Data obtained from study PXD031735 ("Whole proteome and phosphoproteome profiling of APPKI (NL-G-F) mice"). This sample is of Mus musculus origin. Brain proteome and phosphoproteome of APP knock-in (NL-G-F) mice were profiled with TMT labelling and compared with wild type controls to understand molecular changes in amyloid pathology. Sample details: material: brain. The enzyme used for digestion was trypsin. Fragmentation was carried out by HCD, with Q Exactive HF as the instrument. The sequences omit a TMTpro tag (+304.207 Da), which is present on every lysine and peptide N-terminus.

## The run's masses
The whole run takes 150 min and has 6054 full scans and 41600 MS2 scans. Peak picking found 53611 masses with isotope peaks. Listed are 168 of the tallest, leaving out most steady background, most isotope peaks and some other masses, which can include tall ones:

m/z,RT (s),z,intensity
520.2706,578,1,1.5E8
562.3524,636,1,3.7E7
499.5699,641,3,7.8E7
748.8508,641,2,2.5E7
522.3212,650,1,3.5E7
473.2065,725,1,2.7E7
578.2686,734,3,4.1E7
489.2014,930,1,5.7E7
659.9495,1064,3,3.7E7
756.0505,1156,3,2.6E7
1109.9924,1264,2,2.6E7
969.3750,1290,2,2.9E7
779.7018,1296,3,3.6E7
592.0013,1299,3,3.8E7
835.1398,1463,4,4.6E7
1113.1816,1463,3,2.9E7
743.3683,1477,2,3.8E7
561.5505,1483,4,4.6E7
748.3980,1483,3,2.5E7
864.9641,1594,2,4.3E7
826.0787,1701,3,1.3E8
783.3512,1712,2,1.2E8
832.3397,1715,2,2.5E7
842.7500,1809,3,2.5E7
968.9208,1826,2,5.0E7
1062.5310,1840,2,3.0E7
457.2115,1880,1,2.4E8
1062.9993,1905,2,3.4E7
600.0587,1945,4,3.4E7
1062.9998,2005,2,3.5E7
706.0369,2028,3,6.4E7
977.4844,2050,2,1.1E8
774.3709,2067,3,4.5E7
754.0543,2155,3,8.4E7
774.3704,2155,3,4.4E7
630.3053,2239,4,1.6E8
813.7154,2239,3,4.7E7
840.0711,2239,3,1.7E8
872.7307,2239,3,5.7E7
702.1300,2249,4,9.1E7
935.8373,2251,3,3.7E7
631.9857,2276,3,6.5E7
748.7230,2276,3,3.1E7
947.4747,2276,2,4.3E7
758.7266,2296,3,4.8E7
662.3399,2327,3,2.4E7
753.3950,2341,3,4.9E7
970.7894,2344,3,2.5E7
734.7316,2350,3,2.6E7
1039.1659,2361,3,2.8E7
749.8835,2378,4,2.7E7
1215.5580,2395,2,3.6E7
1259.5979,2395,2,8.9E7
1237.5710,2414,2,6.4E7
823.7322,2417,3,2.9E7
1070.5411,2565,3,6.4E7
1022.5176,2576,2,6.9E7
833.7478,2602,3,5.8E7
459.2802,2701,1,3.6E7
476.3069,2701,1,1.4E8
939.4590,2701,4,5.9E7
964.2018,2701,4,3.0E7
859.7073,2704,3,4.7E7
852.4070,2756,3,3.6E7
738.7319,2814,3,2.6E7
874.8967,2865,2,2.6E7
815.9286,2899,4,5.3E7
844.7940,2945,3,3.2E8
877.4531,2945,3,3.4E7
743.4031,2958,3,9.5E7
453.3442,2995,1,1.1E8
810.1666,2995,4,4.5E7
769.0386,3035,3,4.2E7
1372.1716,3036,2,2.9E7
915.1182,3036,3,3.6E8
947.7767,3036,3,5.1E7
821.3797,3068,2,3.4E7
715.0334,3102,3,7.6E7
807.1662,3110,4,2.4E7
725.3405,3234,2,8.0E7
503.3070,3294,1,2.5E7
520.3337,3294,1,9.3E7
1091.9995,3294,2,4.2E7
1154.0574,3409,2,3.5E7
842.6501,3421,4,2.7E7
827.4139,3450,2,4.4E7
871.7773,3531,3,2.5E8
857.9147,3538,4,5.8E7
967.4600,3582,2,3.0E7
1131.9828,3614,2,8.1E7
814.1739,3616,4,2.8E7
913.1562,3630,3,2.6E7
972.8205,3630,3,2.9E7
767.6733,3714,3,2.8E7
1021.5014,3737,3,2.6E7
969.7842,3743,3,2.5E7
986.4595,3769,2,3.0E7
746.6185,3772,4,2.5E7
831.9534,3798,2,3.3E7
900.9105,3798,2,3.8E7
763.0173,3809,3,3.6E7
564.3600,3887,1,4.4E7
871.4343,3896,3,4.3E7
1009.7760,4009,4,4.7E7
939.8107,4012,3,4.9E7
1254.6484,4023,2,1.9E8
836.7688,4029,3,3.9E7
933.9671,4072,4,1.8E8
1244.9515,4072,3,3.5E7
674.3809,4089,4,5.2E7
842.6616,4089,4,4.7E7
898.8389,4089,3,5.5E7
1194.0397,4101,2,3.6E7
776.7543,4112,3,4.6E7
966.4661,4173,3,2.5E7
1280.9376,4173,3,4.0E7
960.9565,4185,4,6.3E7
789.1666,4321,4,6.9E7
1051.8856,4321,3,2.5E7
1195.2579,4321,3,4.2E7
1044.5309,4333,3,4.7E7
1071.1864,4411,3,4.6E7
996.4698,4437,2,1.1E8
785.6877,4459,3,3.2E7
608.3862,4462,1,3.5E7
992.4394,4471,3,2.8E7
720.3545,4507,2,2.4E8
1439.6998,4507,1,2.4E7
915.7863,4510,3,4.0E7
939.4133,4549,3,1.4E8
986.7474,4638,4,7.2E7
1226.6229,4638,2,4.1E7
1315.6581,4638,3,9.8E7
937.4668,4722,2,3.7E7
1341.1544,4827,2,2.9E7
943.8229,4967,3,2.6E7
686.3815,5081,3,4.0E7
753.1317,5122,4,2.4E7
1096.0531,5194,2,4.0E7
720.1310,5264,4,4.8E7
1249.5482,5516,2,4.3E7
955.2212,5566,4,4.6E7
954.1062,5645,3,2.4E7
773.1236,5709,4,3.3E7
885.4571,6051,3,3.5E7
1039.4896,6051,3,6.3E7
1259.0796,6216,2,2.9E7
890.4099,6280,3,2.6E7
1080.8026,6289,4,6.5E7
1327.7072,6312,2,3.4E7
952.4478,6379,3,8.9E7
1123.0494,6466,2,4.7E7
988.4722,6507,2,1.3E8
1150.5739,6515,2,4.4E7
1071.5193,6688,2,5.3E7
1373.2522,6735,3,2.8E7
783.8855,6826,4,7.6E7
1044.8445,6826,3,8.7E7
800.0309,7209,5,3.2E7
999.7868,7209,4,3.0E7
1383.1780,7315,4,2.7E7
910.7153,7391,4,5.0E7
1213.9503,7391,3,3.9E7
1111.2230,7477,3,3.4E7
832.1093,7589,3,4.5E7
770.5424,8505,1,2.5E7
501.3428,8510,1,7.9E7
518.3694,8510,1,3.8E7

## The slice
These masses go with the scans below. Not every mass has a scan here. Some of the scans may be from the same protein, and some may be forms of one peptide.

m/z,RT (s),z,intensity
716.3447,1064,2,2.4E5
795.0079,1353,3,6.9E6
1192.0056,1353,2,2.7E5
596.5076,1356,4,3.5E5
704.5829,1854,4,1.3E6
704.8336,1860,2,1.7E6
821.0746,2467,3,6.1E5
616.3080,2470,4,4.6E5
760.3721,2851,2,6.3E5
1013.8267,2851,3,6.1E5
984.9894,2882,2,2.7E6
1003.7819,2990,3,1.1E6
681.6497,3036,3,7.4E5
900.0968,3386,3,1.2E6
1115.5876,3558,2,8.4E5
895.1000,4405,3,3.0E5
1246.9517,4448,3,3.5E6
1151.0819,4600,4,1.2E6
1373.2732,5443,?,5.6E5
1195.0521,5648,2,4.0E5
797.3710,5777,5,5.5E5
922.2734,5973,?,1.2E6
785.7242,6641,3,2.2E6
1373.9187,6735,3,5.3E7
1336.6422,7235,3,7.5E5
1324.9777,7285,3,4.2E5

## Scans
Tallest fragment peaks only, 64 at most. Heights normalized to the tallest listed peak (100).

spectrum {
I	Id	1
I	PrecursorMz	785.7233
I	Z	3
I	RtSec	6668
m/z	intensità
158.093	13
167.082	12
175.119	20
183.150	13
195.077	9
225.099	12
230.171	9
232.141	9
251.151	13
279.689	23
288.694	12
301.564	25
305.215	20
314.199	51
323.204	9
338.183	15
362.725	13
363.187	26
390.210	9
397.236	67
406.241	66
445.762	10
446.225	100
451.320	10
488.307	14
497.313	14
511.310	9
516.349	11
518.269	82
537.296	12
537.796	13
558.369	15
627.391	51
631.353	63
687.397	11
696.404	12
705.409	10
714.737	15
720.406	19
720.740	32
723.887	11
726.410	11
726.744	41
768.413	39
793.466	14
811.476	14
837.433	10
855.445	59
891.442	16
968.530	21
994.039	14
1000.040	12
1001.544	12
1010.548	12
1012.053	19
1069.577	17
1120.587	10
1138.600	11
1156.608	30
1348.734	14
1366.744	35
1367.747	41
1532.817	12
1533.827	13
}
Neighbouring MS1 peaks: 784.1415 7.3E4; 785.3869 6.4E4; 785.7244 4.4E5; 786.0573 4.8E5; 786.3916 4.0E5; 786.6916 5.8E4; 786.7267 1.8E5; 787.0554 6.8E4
Sequence: NEVHT(ph)MLGQSTEEIRAR, long shot
Fragment annotation:
175.119,y(1)
158.093,y(1)-NH3
855.445,y(15)-H3PO4++
305.215,whole tag

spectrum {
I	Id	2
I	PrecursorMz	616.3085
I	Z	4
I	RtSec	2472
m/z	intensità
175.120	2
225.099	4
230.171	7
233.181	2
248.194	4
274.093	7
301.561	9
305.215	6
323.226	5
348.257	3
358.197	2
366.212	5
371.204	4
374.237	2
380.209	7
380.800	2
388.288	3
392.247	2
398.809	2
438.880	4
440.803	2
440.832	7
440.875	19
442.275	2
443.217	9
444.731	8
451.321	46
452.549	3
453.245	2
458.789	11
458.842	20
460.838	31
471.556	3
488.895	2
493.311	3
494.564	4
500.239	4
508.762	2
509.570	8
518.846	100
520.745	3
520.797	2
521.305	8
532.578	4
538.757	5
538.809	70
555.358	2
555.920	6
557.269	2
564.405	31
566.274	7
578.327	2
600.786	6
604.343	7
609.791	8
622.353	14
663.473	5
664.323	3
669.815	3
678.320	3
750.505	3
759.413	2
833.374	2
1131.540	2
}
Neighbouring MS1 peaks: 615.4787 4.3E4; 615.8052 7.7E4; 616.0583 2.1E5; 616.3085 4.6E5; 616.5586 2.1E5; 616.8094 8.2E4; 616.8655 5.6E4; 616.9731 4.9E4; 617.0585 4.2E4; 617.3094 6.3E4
Sequence: SFT(ph)HEQDSHGNSSVIK picked at isotope +1, likely; else S(ph)FTHEQDSHGNSSVIK picked at isotope +1, long shot
The doubt is over which residue is modified.
From: BTB/POZ domain-containing protein 8 (Btbd8, D3YUB6)
Fragment annotation (best match):
451.321,y(1)
564.405,y(2)
663.473,y(3)
750.505,y(4)
392.247,b(1)
521.305,b(2)-H2O
622.353,b(3)-H3PO4
759.413,b(4)-H3PO4
380.209,b(4)-H3PO4++
444.731,b(5)-H3PO4++
508.762,b(6)-H3PO4++
1131.540,b(7)-H3PO4
566.274,b(7)-H3PO4++
609.791,b(8)-H3PO4++
678.320,b(9)-H3PO4++
305.215,whole tag

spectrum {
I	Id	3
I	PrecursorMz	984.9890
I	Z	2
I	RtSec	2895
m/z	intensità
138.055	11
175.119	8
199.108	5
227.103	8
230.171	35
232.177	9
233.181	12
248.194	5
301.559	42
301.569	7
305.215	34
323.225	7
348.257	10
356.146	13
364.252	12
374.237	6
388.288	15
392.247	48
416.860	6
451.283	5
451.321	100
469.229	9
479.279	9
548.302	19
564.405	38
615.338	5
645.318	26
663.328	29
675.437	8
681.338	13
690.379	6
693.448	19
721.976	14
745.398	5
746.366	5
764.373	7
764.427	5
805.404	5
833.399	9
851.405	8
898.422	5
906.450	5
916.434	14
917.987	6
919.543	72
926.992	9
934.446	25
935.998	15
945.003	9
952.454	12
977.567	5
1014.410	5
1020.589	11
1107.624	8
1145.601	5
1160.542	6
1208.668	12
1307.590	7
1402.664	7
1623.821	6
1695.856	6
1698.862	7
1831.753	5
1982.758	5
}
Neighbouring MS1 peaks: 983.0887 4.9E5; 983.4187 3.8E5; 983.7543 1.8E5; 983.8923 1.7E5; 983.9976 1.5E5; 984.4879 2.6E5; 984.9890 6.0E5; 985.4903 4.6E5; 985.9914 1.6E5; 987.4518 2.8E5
Sequence: SSS(ph)DTSTPEELK, likely; else SSSDT(ph)STPEELK, long shot
The doubt is over which residue is modified.
From: BTB/POZ domain-containing protein 8 (Btbd8, D3YUB6)
Fragment annotation (best match):
451.321,y(1)
564.405,y(2)
693.448,y(3)
919.543,y(5)
1020.589,y(6)
1107.624,y(7)
1208.668,y(8)
392.247,b(1)
479.279,b(2)
675.437,y(3)-H2O
548.302,b(3)-H3PO4
663.328,b(4)-H3PO4
764.373,b(5)-H3PO4
851.405,b(6)-H3PO4
952.454,b(7)-H3PO4
1307.590,b(10)-H3PO4
364.252,a(1)
451.283,a(2)
935.998,precursor-H3PO4++
199.108,internal-TP
227.103,internal-PE
356.146,internal-PEE
469.229,internal-PEEL
305.215,whole tag

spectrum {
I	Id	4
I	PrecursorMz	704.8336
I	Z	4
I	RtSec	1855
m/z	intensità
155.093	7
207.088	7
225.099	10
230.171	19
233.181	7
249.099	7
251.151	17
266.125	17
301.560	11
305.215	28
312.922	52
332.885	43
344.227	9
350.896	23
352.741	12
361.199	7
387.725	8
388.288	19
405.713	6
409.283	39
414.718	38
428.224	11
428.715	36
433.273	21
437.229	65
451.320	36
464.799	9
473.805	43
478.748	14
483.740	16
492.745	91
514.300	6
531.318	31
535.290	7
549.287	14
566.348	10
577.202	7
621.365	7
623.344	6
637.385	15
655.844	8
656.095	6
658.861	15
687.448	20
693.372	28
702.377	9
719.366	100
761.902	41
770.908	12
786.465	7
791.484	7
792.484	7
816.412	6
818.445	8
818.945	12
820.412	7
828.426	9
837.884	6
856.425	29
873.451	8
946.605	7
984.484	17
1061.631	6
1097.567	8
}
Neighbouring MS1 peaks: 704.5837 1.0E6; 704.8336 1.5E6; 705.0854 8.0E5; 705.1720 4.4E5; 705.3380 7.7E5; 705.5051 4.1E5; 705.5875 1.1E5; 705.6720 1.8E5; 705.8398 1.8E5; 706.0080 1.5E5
Sequence: QGGGDHQIHS(ph)AS(ph)DDEIPRK picked at isotope +1, near certain
From: BTB/POZ domain-containing protein 8 (Btbd8, D3YUB6)
Fragment annotation:
451.320,y(1)
352.741,y(3)++
409.283,y(4)++
946.605,y(5)
473.805,y(5)++
1061.631,y(6)
531.318,y(6)++
433.273,b(1)
719.366,b(5)
856.425,b(6)
428.715,b(6)++
984.484,b(7)
492.745,b(7)++
1097.567,b(8)
549.287,b(8)++
687.448,y(3)-NH3
344.227,y(3)-NH3++
464.799,y(5)-H2O++
623.344,y(8)-H3PO4++
658.861,y(9)-H3PO4++
483.740,b(7)-H2O++
828.426,a(6)
251.151,internal-IH
266.125,internal-HQ
305.215,whole tag

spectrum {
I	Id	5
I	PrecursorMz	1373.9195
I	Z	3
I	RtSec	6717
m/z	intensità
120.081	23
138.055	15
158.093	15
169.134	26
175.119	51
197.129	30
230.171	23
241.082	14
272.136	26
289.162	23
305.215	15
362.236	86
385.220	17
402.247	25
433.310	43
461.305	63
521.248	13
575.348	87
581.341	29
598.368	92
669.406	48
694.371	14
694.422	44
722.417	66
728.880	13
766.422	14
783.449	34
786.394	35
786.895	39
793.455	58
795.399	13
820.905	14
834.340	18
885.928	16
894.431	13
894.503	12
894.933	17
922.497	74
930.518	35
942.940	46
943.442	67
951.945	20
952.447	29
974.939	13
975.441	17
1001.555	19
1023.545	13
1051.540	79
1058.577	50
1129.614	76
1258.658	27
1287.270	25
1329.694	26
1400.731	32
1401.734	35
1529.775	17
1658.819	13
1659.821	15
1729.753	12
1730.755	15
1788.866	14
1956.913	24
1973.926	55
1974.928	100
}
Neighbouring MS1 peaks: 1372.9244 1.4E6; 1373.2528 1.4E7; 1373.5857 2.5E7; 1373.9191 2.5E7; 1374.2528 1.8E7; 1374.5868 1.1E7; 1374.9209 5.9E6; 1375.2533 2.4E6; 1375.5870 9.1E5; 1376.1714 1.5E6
Sequence: no reliable match

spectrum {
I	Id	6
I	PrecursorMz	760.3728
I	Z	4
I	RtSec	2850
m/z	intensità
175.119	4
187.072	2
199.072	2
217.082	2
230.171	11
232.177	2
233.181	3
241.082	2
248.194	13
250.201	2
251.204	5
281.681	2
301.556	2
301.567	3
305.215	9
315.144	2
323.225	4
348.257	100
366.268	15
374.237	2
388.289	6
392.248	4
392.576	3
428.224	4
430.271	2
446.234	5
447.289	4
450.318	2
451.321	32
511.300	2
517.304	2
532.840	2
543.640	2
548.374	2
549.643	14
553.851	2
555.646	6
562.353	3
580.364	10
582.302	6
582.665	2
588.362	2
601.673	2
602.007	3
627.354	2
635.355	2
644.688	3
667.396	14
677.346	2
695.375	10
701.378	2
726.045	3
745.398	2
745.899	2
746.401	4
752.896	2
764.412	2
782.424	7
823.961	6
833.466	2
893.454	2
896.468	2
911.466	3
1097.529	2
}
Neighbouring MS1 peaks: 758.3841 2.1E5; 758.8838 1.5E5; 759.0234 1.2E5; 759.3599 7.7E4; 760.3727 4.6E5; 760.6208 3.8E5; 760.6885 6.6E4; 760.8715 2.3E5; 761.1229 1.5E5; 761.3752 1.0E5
Sequence: SKS(ph)GRS(ph)LNEDVGEEDSEK, likely; else S(ph)KSGRS(ph)LNEDVGEEDSEK, long shot
The doubt is over which residue is modified.
From: Regulator of G-protein signaling 12 (Rgs12, Q8CGE9)
Fragment annotation (best match):
451.321,y(1)
580.364,y(2)
667.396,y(3)
782.424,y(4)
911.466,y(5)
1097.529,y(7)
392.248,b(1)
562.353,y(2)-H2O
281.681,y(2)-H2O++
764.412,y(4)-H2O
893.454,y(5)-H2O
447.289,b(3)-H3PO4++
553.851,b(5)-H3PO4++
305.215,whole tag

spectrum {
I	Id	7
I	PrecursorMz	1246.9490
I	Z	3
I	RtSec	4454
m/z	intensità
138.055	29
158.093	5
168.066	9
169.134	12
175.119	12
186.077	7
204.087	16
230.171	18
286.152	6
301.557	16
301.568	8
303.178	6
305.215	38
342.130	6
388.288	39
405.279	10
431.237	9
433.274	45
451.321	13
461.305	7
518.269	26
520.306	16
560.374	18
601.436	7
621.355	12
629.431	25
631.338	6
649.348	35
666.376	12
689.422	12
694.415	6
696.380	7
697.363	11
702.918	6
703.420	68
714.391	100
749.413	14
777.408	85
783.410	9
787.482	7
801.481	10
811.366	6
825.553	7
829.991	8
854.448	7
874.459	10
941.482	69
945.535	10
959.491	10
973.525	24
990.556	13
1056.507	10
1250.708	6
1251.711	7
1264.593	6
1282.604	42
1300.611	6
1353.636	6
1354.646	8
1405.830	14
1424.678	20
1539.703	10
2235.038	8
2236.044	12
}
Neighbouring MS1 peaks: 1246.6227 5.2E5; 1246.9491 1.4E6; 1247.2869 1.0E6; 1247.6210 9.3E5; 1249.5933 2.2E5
Sequence: QSEQPVKPVGPVMDDAAPEDSAS(ph)PVSQQR picked at isotope +1, near certain
From: TP53-binding protein 1 (Tp53bp1, P70399)
Fragment annotation:
175.119,y(1)
303.178,y(2)
431.237,y(3)
518.269,y(4)
714.391,y(6)
433.274,b(1)
520.306,b(2)
649.348,b(3)
777.408,b(4)
874.459,b(5)
973.525,b(6)
1405.830,b(7)
703.420,b(7)++
801.481,b(9)++
829.991,b(10)++
158.093,y(1)-NH3
286.152,y(2)-NH3
696.380,y(6)-H2O
697.363,y(6)-NH3
783.410,y(7)-H3PO4
854.448,y(8)-H3PO4
941.482,y(9)-H3PO4
1056.507,y(10)-H3PO4
1282.604,y(12)-H3PO4
1353.636,y(13)-H3PO4
1424.678,y(14)-H3PO4
1539.703,y(15)-H3PO4
2235.038,y(22)-H3PO4
631.338,b(3)-H2O
694.415,b(7)-H2O++
405.279,a(1)
621.355,a(3)
749.413,a(4)
945.535,a(6)
342.130,internal-PED
629.431,internal-PVK
825.553,internal-PVKPV
305.215,whole tag
1354.646,y(13)-H3PO4 isotope
2236.044,y(22)-H3PO4 isotope

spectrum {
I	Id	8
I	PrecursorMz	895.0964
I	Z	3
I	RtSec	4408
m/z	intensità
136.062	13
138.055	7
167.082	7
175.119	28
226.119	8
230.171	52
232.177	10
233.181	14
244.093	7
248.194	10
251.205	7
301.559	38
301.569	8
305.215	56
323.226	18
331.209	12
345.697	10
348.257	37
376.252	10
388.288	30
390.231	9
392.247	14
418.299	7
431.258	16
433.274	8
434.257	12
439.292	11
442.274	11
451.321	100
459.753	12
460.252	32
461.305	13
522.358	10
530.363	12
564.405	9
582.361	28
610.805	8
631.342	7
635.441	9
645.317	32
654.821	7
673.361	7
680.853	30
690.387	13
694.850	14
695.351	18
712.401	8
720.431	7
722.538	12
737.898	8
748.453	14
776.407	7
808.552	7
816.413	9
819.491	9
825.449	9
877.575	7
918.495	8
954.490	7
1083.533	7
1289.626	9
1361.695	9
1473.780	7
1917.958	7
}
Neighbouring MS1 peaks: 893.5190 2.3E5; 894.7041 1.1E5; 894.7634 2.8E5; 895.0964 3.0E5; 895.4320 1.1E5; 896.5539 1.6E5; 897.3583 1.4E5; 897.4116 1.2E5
Sequence: NRDVEMGNS(ph)VIEENEMK picked at isotope +1, near certain
From: Excitatory amino acid transporter 1 (Slc1a3, P56564)
Fragment annotation:
451.321,y(1)
582.361,y(2)
825.449,y(4)
954.490,y(5)
1083.533,y(6)
690.387,b(3)
345.697,b(3)++
918.495,b(5)
459.753,b(5)++
610.805,b(8)++
673.361,b(3)-NH3
1289.626,b(9)-H3PO4
645.317,b(9)-H3PO4++
694.850,b(10)-H3PO4++
305.215,whole tag
460.252,b(5)++ isotope
695.351,b(10)-H3PO4++ isotope

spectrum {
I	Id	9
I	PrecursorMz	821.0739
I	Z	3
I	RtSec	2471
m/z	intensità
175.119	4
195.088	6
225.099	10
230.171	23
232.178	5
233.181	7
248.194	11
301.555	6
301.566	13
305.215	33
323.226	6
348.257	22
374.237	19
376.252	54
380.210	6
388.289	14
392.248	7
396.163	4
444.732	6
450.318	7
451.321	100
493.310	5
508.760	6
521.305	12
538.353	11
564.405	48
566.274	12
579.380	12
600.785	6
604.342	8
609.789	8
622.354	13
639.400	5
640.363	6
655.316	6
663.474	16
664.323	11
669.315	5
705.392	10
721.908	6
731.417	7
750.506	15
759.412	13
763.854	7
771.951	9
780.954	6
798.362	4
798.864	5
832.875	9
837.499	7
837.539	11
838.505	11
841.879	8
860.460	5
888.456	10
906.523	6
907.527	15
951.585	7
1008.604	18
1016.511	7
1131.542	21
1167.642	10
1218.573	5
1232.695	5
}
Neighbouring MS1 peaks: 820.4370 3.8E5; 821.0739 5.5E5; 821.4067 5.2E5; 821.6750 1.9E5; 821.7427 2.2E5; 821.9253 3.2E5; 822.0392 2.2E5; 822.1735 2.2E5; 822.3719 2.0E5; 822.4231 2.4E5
Sequence: S(ph)FTHEQDSHGNSSVIK, likely; else SFT(ph)HEQDSHGNSSVIK, long shot
The doubt is over which residue is modified.
From: BTB/POZ domain-containing protein 8 (Btbd8, D3YUB6)
Fragment annotation (best match):
451.321,y(1)
564.405,y(2)
663.474,y(3)
750.506,y(4)
837.539,y(5)
951.585,y(6)
1008.604,y(7)
1232.695,y(9)
521.305,b(2)-H3PO4
622.354,b(3)-H3PO4
759.412,b(4)-H3PO4
380.210,b(4)-H3PO4++
888.456,b(5)-H3PO4
444.732,b(5)-H3PO4++
1016.511,b(6)-H3PO4
508.760,b(6)-H3PO4++
1131.542,b(7)-H3PO4
566.274,b(7)-H3PO4++
1218.573,b(8)-H3PO4
609.789,b(8)-H3PO4++
763.854,b(11)-H3PO4++
195.088,internal-HG
225.099,internal-SH
396.163,internal-SHGN
305.215,whole tag

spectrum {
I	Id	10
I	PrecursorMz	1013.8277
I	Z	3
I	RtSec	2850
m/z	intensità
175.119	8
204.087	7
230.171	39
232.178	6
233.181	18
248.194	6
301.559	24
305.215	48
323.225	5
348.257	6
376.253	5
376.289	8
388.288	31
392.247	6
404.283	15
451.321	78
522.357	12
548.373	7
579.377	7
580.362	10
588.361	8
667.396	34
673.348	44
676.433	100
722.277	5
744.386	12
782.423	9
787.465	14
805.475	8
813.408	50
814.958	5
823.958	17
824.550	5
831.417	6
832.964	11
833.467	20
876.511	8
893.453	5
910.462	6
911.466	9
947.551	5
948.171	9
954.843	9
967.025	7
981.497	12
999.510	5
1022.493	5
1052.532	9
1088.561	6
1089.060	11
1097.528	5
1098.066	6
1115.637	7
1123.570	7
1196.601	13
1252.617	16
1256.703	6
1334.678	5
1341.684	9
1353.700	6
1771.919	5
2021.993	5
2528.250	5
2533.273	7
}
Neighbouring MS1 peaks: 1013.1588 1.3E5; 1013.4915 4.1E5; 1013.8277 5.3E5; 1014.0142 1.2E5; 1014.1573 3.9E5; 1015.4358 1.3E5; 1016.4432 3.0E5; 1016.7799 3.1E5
Sequence: SKS(ph)GRS(ph)LNEDVGEEDSEK picked at isotope +1, very likely
From: Regulator of G-protein signaling 12 (Rgs12, Q8CGE9)
Fragment annotation:
451.321,y(1)
580.362,y(2)
667.396,y(3)
782.423,y(4)
911.466,y(5)
1097.528,y(7)
1196.601,y(8)
392.247,b(1)
824.550,b(2)
893.453,y(5)-H2O
1022.493,y(6)-H2O
305.215,whole tag

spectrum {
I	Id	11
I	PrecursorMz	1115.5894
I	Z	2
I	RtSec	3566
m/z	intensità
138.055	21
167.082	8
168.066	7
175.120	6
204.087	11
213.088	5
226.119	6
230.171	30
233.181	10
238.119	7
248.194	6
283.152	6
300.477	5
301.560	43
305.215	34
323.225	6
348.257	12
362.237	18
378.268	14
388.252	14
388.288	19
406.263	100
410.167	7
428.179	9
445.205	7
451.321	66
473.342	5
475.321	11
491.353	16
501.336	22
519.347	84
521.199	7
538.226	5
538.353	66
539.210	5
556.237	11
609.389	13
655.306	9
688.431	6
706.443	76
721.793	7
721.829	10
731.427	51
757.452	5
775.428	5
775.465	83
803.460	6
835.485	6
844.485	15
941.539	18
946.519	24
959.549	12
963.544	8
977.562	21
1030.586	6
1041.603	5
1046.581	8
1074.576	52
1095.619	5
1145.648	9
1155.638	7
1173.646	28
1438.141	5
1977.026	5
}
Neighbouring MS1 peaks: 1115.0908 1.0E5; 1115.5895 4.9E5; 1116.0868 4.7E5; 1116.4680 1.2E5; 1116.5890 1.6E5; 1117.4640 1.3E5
Sequence: TLPDSQQVPSS(ph)PASK, very likely; else TLPDSQQVPS(ph)SPASK, long shot
The doubt is over which residue is modified.
From: Regulator of G-protein signaling 12 (Rgs12, Q8CGE9)
Fragment annotation (best match):
451.321,y(1)
538.353,y(2)
609.389,y(3)
706.443,y(4)
406.263,b(1)
519.347,b(2)
731.427,b(4)
946.519,b(6)
1074.576,b(7)
1173.646,b(8)
688.431,y(4)-H2O
775.465,y(5)-H3PO4
959.549,y(7)-H3PO4
501.336,b(2)-H2O
1155.638,b(8)-H2O
378.268,a(1)
491.353,a(2)
1046.581,a(7)
1145.648,a(8)
213.088,internal-PD
428.179,internal-PDSQ
556.237,internal-PDSQQ
655.306,internal-PDSQQV
305.215,whole tag

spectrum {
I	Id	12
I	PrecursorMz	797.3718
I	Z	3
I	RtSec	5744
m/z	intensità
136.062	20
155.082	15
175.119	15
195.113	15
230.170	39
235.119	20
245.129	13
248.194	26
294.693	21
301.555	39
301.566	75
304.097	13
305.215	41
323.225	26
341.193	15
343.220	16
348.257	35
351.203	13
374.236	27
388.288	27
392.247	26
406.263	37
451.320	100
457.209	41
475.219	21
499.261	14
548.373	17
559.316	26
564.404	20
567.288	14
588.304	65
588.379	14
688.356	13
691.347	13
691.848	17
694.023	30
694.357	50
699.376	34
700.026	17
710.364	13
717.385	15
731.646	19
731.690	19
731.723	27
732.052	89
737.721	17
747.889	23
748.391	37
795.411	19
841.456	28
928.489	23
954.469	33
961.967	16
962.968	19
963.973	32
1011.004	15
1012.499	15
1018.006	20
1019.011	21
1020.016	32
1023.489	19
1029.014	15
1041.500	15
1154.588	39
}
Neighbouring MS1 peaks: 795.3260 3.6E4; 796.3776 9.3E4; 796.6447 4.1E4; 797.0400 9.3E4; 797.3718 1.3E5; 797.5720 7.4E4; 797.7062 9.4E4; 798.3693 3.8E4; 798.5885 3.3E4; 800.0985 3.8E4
Sequence: S(ph)GQAS(ph)PSRPESPRPPFDL picked at isotope +1, toss-up; else SGQAS(ph)PS(ph)RPESPRPPFDL picked at isotope +1, long shot; else S(ph)GQASPS(ph)RPESPRPPFDL picked at isotope +1, long shot
The doubt is over which residue is modified.
From: Isoform 4 of Dynamin-1 (Dnm1, P39053-4) (or a close relative), if the peptide is right
Fragment annotation (best match):
588.304,y(5)
841.456,y(7)
928.489,y(8)
1154.588,y(10)
747.889,y(13)++
559.316,b(3)-H3PO4
305.215,whole tag
748.391,y(13)++ isotope

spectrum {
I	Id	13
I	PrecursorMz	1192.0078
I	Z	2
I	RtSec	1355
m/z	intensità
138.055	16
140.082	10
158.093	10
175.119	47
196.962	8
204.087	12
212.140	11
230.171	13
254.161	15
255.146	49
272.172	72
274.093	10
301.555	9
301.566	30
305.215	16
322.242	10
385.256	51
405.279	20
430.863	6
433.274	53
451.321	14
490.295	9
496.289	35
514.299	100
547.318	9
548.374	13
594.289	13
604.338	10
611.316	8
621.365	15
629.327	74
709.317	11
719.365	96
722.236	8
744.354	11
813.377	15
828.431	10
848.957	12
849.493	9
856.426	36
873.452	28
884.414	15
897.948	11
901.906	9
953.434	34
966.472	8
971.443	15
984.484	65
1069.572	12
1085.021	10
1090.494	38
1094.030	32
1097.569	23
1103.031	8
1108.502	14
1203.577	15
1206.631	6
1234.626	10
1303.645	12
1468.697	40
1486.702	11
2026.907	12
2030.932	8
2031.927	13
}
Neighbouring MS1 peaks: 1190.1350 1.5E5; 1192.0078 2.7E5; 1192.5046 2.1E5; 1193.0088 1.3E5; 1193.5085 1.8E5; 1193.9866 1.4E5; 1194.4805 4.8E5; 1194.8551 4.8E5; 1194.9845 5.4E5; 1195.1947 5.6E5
Sequence: QGGGDHQIHS(ph)AS(ph)DDEIPR, near certain
From: BTB/POZ domain-containing protein 8 (Btbd8, D3YUB6)
Fragment annotation:
175.119,y(1)
272.172,y(2)
385.256,y(3)
514.299,y(4)
629.327,y(5)
744.354,y(6)
433.274,b(1)
490.295,b(2)
547.318,b(3)
604.338,b(4)
719.365,b(5)
856.426,b(6)
984.484,b(7)
1097.569,b(8)
1234.626,b(9)
158.093,y(1)-NH3
254.161,y(2)-H2O
255.146,y(2)-NH3
496.289,y(4)-H2O
611.316,y(5)-H2O
813.377,y(7)-H3PO4
884.414,y(8)-H3PO4
966.472,b(7)-H2O
1303.645,b(10)-H3PO4
405.279,a(1)
828.431,a(6)
1069.572,a(8)
1206.631,a(9)
305.215,whole tag

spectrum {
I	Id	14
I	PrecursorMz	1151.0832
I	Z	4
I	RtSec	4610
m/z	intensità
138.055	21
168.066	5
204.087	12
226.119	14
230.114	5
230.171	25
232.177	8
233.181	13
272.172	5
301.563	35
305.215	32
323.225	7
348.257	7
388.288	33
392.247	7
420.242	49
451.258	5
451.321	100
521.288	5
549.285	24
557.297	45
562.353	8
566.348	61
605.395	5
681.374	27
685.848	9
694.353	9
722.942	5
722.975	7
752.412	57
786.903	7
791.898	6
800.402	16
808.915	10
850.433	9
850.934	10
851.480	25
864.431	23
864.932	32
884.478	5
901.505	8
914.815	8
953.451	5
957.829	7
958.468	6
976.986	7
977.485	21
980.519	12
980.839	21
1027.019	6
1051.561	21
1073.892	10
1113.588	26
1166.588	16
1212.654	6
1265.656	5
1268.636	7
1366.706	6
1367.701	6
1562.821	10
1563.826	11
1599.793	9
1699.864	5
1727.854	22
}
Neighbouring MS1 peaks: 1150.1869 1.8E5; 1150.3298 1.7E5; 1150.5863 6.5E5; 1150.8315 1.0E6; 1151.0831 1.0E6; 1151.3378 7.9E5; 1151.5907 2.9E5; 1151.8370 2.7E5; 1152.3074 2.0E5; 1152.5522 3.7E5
Sequence: DEPVRPDQETQQPQVQEKES(ph)PVTVDAEVADDK picked at isotope +2, very likely
From: TP53-binding protein 1 (Tp53bp1, P70399)
Fragment annotation:
451.321,y(1)
566.348,y(2)
681.374,y(3)
752.412,y(4)
851.480,y(5)
980.519,y(6)
1051.561,y(7)
1166.588,y(8)
1265.656,y(9)
1366.706,y(10)
1562.821,y(12)
420.242,b(1)
549.285,b(2)
901.505,b(5)
451.258,b(5)++
1113.588,b(7)
557.297,b(7)++
685.848,b(9)++
1599.793,b(11)
800.402,b(11)++
1727.854,b(12)
864.431,b(12)++
976.986,b(14)++
884.478,b(5)-NH3
392.247,a(1)
521.288,a(2)
1699.864,a(12)
226.119,internal-QP
230.114,internal-TQ
562.353,internal-EK
305.215,whole tag
864.932,b(12)++ isotope
977.485,b(14)++ isotope
1367.701,y(10) isotope
1563.826,y(12) isotope

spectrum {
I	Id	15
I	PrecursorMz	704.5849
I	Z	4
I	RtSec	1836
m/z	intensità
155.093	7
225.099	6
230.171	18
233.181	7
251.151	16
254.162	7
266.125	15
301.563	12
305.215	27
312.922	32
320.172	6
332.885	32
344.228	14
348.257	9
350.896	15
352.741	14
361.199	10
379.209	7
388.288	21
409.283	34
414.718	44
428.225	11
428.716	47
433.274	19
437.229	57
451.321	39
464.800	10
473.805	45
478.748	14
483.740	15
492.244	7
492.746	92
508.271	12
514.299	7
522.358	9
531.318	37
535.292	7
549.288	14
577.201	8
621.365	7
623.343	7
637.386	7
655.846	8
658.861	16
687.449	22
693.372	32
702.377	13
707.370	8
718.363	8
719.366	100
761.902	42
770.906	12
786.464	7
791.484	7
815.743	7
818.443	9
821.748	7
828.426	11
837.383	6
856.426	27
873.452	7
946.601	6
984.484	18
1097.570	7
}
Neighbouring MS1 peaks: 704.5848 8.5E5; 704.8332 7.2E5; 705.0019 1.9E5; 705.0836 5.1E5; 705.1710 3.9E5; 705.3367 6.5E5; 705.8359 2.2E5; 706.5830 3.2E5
Against scan 13, this peptide measures about 432.31 Da heavier. Recurring here: that scan's b(1), b(5), b(6), b(7) and b(8). Moved by the same mass: that scan's y(4) to 946.601 (y(5) here).
Sequence: QGGGDHQIHS(ph)AS(ph)DDEIPRK, near certain
From: BTB/POZ domain-containing protein 8 (Btbd8, D3YUB6)
Fragment annotation:
451.321,y(1)
352.741,y(3)++
409.283,y(4)++
946.601,y(5)
473.805,y(5)++
531.318,y(6)++
433.274,b(1)
719.366,b(5)
856.426,b(6)
428.716,b(6)++
984.484,b(7)
492.746,b(7)++
1097.570,b(8)
549.288,b(8)++
687.449,y(3)-NH3
344.228,y(3)-NH3++
464.800,y(5)-H2O++
623.343,y(8)-H3PO4++
658.861,y(9)-H3PO4++
483.740,b(7)-H2O++
828.426,a(6)
251.151,internal-IH
254.162,internal-PR
266.125,internal-HQ
379.209,internal-HQI
305.215,whole tag

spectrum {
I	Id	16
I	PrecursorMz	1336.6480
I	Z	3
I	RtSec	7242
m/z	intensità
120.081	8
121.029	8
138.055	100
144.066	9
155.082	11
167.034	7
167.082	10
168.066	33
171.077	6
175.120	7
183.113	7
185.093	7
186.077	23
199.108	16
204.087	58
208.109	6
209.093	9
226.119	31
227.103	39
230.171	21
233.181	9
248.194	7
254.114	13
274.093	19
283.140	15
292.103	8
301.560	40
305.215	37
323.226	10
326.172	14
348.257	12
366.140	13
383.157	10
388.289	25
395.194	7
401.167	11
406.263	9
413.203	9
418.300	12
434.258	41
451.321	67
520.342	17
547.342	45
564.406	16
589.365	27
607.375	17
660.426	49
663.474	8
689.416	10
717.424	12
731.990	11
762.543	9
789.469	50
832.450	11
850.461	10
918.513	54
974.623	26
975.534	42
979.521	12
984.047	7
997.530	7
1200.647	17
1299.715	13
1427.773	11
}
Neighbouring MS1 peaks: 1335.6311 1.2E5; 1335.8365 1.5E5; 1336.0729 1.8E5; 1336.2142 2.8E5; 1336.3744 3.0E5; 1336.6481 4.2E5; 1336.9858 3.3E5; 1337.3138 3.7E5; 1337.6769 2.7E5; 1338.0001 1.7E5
Sequence: ELLEEGPQVQPSSEPEVSSTQEDLFDQSS(ph)K, very likely; else ELLEEGPQVQPSSEPEVSSTQEDLFDQS(ph)SK, long shot
The doubt is over which residue is modified.
From: TP53-binding protein 1 (Tp53bp1, P70399)
Fragment annotation (best match):
451.321,y(1)
434.258,b(1)
547.342,b(2)
660.426,b(3)
789.469,b(4)
918.513,b(5)
975.534,b(6)
1200.647,b(8)
1299.715,b(9)
1427.773,b(10)
520.342,y(2)-H3PO4
607.375,y(3)-H3PO4
850.461,y(5)-H3PO4
997.530,y(6)-H3PO4
406.263,a(1)
283.140,internal-GPQ
326.172,internal-PEV
401.167,internal-PSSE
413.203,internal-PEVS
120.081,Imm-F
305.215,whole tag

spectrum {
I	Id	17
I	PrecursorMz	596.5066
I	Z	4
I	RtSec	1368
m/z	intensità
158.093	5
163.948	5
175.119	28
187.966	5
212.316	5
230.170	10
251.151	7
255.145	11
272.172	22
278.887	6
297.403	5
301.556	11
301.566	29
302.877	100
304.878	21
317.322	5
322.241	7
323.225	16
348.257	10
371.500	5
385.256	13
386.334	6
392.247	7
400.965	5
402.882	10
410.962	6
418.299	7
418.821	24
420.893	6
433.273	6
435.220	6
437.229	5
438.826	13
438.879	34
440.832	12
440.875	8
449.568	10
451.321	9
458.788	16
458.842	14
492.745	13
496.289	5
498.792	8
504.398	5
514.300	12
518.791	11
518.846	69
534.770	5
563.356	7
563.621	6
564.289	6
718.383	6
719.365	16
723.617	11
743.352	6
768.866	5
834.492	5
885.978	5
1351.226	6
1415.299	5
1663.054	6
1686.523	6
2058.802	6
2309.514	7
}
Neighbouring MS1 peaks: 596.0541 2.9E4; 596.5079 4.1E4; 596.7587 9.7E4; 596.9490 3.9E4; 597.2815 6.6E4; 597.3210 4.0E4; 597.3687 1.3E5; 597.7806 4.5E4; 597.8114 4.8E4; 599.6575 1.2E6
The same neutral mass as scan 13, in a different charge state and at about the same time. Shared peaks include that scan's b(1), b(5), y(1), y(2), y(3) and y(4).
Sequence: QGGGDHQIHS(ph)AS(ph)DDEIPR, very likely
From: BTB/POZ domain-containing protein 8 (Btbd8, D3YUB6)
Fragment annotation:
175.119,y(1)
272.172,y(2)
385.256,y(3)
514.300,y(4)
433.273,b(1)
719.365,b(5)
492.745,b(7)++
158.093,y(1)-NH3
255.145,y(2)-NH3
496.289,y(4)-H2O

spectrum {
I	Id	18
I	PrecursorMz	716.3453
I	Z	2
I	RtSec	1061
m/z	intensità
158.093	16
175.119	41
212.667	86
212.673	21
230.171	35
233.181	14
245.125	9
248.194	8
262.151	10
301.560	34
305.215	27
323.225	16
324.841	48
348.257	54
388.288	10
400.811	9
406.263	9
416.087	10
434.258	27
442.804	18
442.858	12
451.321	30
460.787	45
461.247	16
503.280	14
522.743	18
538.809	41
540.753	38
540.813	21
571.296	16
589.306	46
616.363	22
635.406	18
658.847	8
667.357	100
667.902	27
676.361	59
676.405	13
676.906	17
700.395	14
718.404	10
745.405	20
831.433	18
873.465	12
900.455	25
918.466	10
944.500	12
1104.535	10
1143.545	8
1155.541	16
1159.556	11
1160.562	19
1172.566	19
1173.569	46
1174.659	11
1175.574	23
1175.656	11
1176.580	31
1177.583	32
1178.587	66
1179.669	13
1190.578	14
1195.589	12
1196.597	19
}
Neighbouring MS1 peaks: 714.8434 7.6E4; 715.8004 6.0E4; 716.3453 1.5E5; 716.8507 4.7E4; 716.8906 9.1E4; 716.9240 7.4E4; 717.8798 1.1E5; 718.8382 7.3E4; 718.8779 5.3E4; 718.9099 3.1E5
Sequence: ES(ph)LEQAQSR, near certain
From: Rap guanine nucleotide exchange factor 2 (Rapgef2, Q8CHG7)
Fragment annotation:
175.119,y(1)
262.151,y(2)
461.247,y(4)
589.306,y(5)
831.433,y(7)
434.258,b(1)
158.093,y(1)-NH3
245.125,y(2)-NH3
571.296,y(5)-H2O
900.455,y(8)-H3PO4
503.280,b(2)-H3PO4
616.363,b(3)-H3PO4
745.405,b(4)-H3PO4
873.465,b(5)-H3PO4
944.500,b(6)-H3PO4
406.263,a(1)
667.357,precursor-H3PO4++
305.215,whole tag

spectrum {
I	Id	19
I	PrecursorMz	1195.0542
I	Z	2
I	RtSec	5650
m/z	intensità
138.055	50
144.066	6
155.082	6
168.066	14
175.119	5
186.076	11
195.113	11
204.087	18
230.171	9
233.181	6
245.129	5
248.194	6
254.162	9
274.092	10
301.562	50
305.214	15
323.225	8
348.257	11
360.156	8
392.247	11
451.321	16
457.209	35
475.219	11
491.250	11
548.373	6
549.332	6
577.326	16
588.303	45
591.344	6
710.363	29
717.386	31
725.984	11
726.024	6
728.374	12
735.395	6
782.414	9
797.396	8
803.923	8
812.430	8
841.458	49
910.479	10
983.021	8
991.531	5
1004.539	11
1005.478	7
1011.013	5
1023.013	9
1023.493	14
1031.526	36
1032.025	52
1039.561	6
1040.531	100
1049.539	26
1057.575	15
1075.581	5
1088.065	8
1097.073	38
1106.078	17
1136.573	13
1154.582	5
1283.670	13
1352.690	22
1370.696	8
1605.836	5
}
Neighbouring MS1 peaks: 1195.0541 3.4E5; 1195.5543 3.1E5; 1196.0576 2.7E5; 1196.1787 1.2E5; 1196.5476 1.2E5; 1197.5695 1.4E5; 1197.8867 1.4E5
Sequence: SGQASPS(ph)RPES(ph)PRPPFDL, likely; else SGQAS(ph)PSRPES(ph)PRPPFDL, long shot
The doubt is over which residue is modified.
From: Isoform 4 of Dynamin-1 (Dnm1, P39053-4) (or a close relative)
Fragment annotation (best match):
491.250,y(4)
588.303,y(5)
841.458,y(7)
392.247,b(1)
577.326,b(3)
735.395,b(5)
910.479,y(8)-H3PO4
1136.573,y(10)-H3PO4
717.386,b(5)-H2O
1057.575,b(8)-H3PO4
1283.670,b(10)-H3PO4
549.332,a(3)
360.156,internal-PFD
457.209,internal-PPFD
710.363,internal-PRPPFD
305.214,whole tag

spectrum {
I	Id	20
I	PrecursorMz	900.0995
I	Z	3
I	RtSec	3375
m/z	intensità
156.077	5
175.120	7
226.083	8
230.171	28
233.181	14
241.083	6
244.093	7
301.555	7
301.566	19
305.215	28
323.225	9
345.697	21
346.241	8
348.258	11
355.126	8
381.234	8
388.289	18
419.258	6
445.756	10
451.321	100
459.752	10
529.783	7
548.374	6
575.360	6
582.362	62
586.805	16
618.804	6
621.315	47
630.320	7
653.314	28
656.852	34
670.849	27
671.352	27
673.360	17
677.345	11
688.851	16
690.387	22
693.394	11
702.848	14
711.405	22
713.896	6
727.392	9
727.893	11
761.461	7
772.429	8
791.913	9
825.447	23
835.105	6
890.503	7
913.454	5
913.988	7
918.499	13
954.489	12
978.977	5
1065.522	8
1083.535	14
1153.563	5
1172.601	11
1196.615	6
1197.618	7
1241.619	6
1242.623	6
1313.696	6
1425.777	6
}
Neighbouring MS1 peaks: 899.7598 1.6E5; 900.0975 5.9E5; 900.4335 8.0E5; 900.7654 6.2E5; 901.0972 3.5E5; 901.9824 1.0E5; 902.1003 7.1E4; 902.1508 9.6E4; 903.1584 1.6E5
Sequence: NRDVEM(ox)GNS(ph)VIEENEMK, near certain
From: Excitatory amino acid transporter 1 (Slc1a3, P56564)
Fragment annotation:
451.321,y(1)
582.362,y(2)
711.405,y(3)
825.447,y(4)
954.489,y(5)
1083.535,y(6)
1196.615,y(7)
419.258,b(1)
575.360,b(2)
690.387,b(3)
345.697,b(3)++
918.499,b(5)
459.752,b(5)++
618.804,b(8)++
693.394,y(3)-H2O
673.360,b(3)-NH3
772.429,b(4)-NH3
1172.601,b(8)-CH4SO
653.314,b(9)-H3PO4++
702.848,b(10)-H3PO4++
890.503,a(5)
226.083,internal-EN-H2O
244.093,internal-EN
305.215,whole tag
1197.618,y(7) isotope

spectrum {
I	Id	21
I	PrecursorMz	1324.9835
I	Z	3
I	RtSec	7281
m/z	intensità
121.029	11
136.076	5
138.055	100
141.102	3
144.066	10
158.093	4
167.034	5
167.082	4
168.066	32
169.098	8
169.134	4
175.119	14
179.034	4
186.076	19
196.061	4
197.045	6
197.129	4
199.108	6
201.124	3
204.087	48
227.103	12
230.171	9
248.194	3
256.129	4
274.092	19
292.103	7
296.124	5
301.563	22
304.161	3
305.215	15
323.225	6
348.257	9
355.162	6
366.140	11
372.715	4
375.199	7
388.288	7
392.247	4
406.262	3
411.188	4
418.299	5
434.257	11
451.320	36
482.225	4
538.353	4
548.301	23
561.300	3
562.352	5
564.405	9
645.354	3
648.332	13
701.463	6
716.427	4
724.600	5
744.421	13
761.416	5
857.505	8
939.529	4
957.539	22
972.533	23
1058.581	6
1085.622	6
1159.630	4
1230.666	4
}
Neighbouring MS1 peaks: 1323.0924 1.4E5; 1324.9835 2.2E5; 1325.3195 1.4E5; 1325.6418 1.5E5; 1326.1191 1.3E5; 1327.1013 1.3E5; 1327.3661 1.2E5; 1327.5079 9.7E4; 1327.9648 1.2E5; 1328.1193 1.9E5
Sequence: ENPVLDIVS(ph)NPEQSAVEQGDSNSSFNEHLK picked at isotope +1, long shot; else ENPVLDIVSNPEQSAVEQGDS(ph)NSSFNEHLK picked at isotope +1, long shot; else ENPVLDIVSNPEQSAVEQGDSNSS(ph)FNEHLK picked at isotope +1, long shot; else ENPVLDIVSNPEQSAVEQGDSNS(ph)SFNEHLK picked at isotope +1, long shot
The doubt is over which residue is modified.
From: TP53-binding protein 1 (Tp53bp1, P70399), if the peptide is right
Fragment annotation (best match):
451.320,y(1)
564.405,y(2)
701.463,y(3)
434.257,b(1)
548.301,b(2)
645.354,b(3)
744.421,b(4)
857.505,b(5)
972.533,b(6)
1085.622,b(7)
406.262,a(1)
716.427,a(4)
355.162,internal-PEQ
305.215,whole tag

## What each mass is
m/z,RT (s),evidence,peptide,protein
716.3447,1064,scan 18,ES(ph)LEQAQSR,Rapgef2
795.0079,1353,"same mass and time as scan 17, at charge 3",QGGGDHQIHS(ph)AS(ph)DDEIPR,Btbd8
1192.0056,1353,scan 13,QGGGDHQIHS(ph)AS(ph)DDEIPR,Btbd8
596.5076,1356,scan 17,QGGGDHQIHS(ph)AS(ph)DDEIPR,Btbd8
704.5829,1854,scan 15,QGGGDHQIHS(ph)AS(ph)DDEIPRK,Btbd8
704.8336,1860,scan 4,QGGGDHQIHS(ph)AS(ph)DDEIPRK picked at isotope +1,Btbd8
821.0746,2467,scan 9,S(ph)FTHEQDSHGNSSVIK (site uncertain),Btbd8
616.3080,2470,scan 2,SFT(ph)HEQDSHGNSSVIK picked at isotope +1 (site uncertain),Btbd8
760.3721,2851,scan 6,SKS(ph)GRS(ph)LNEDVGEEDSEK (site uncertain),Rgs12
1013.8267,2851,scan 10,SKS(ph)GRS(ph)LNEDVGEEDSEK picked at isotope +1,Rgs12
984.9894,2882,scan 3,SSS(ph)DTSTPEELK (site uncertain),Btbd8
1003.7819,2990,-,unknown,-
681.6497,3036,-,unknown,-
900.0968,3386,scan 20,NRDVEM(ox)GNS(ph)VIEENEMK,Slc1a3
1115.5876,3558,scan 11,TLPDSQQVPSS(ph)PASK (site uncertain),Rgs12
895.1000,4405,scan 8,NRDVEMGNS(ph)VIEENEMK picked at isotope +1,Slc1a3
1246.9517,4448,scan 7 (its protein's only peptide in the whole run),QSEQPVKPVGPVMDDAAPEDSAS(ph)PVSQQR picked at isotope +1,Tp53bp1 (rests on one peptide)
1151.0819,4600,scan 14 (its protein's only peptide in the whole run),DEPVRPDQETQQPQVQEKES(ph)PVTVDAEVADDK picked at isotope +2,Tp53bp1 (rests on one peptide)
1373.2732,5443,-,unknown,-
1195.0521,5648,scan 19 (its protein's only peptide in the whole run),SGQASPS(ph)RPES(ph)PRPPFDL (site uncertain),Dnm1 (or a close relative) (rests on one peptide)
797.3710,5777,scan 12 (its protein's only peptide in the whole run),S(ph)GQAS(ph)PSRPESPRPPFDL picked at isotope +1 (only a guess),"Dnm1 (or a close relative), if the peptide is right (rests on one peptide)"
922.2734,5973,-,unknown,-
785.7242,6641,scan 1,NEVHT(ph)MLGQSTEEIRAR (only a guess),-
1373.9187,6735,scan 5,unknown,-
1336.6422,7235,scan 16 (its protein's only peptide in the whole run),ELLEEGPQVQPSSEPEVSSTQEDLFDQSS(ph)K (site uncertain),Tp53bp1 (rests on one peptide)
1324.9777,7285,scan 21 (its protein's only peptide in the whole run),ENPVLDIVS(ph)NPEQSAVEQGDSNSSFNEHLK picked at isotope +1 (only a guess),"Tp53bp1, if the peptide is right (rests on one peptide)"

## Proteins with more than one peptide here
- Scans 2, 3, 4, 9, 13, 15 and 17: 4 peptides of BTB/POZ domain-containing protein 8 (Btbd8, D3YUB6). These scans cover residues 788-803, 1260-1271 and 1286-1304 of its 1751 residues.
- Scans 6, 10 and 11: 2 peptides of Regulator of G-protein signaling 12 (Rgs12, Q8CGE9). These scans cover residues 840-854 and 874-891 of its 1381 residues.
- Scans 7, 14 and 16: 3 peptides of TP53-binding protein 1 (Tp53bp1, P70399). These scans cover residues 286-315, 832-863 and 1074-1102 of its 1969 residues. Scan 21 may belong here too.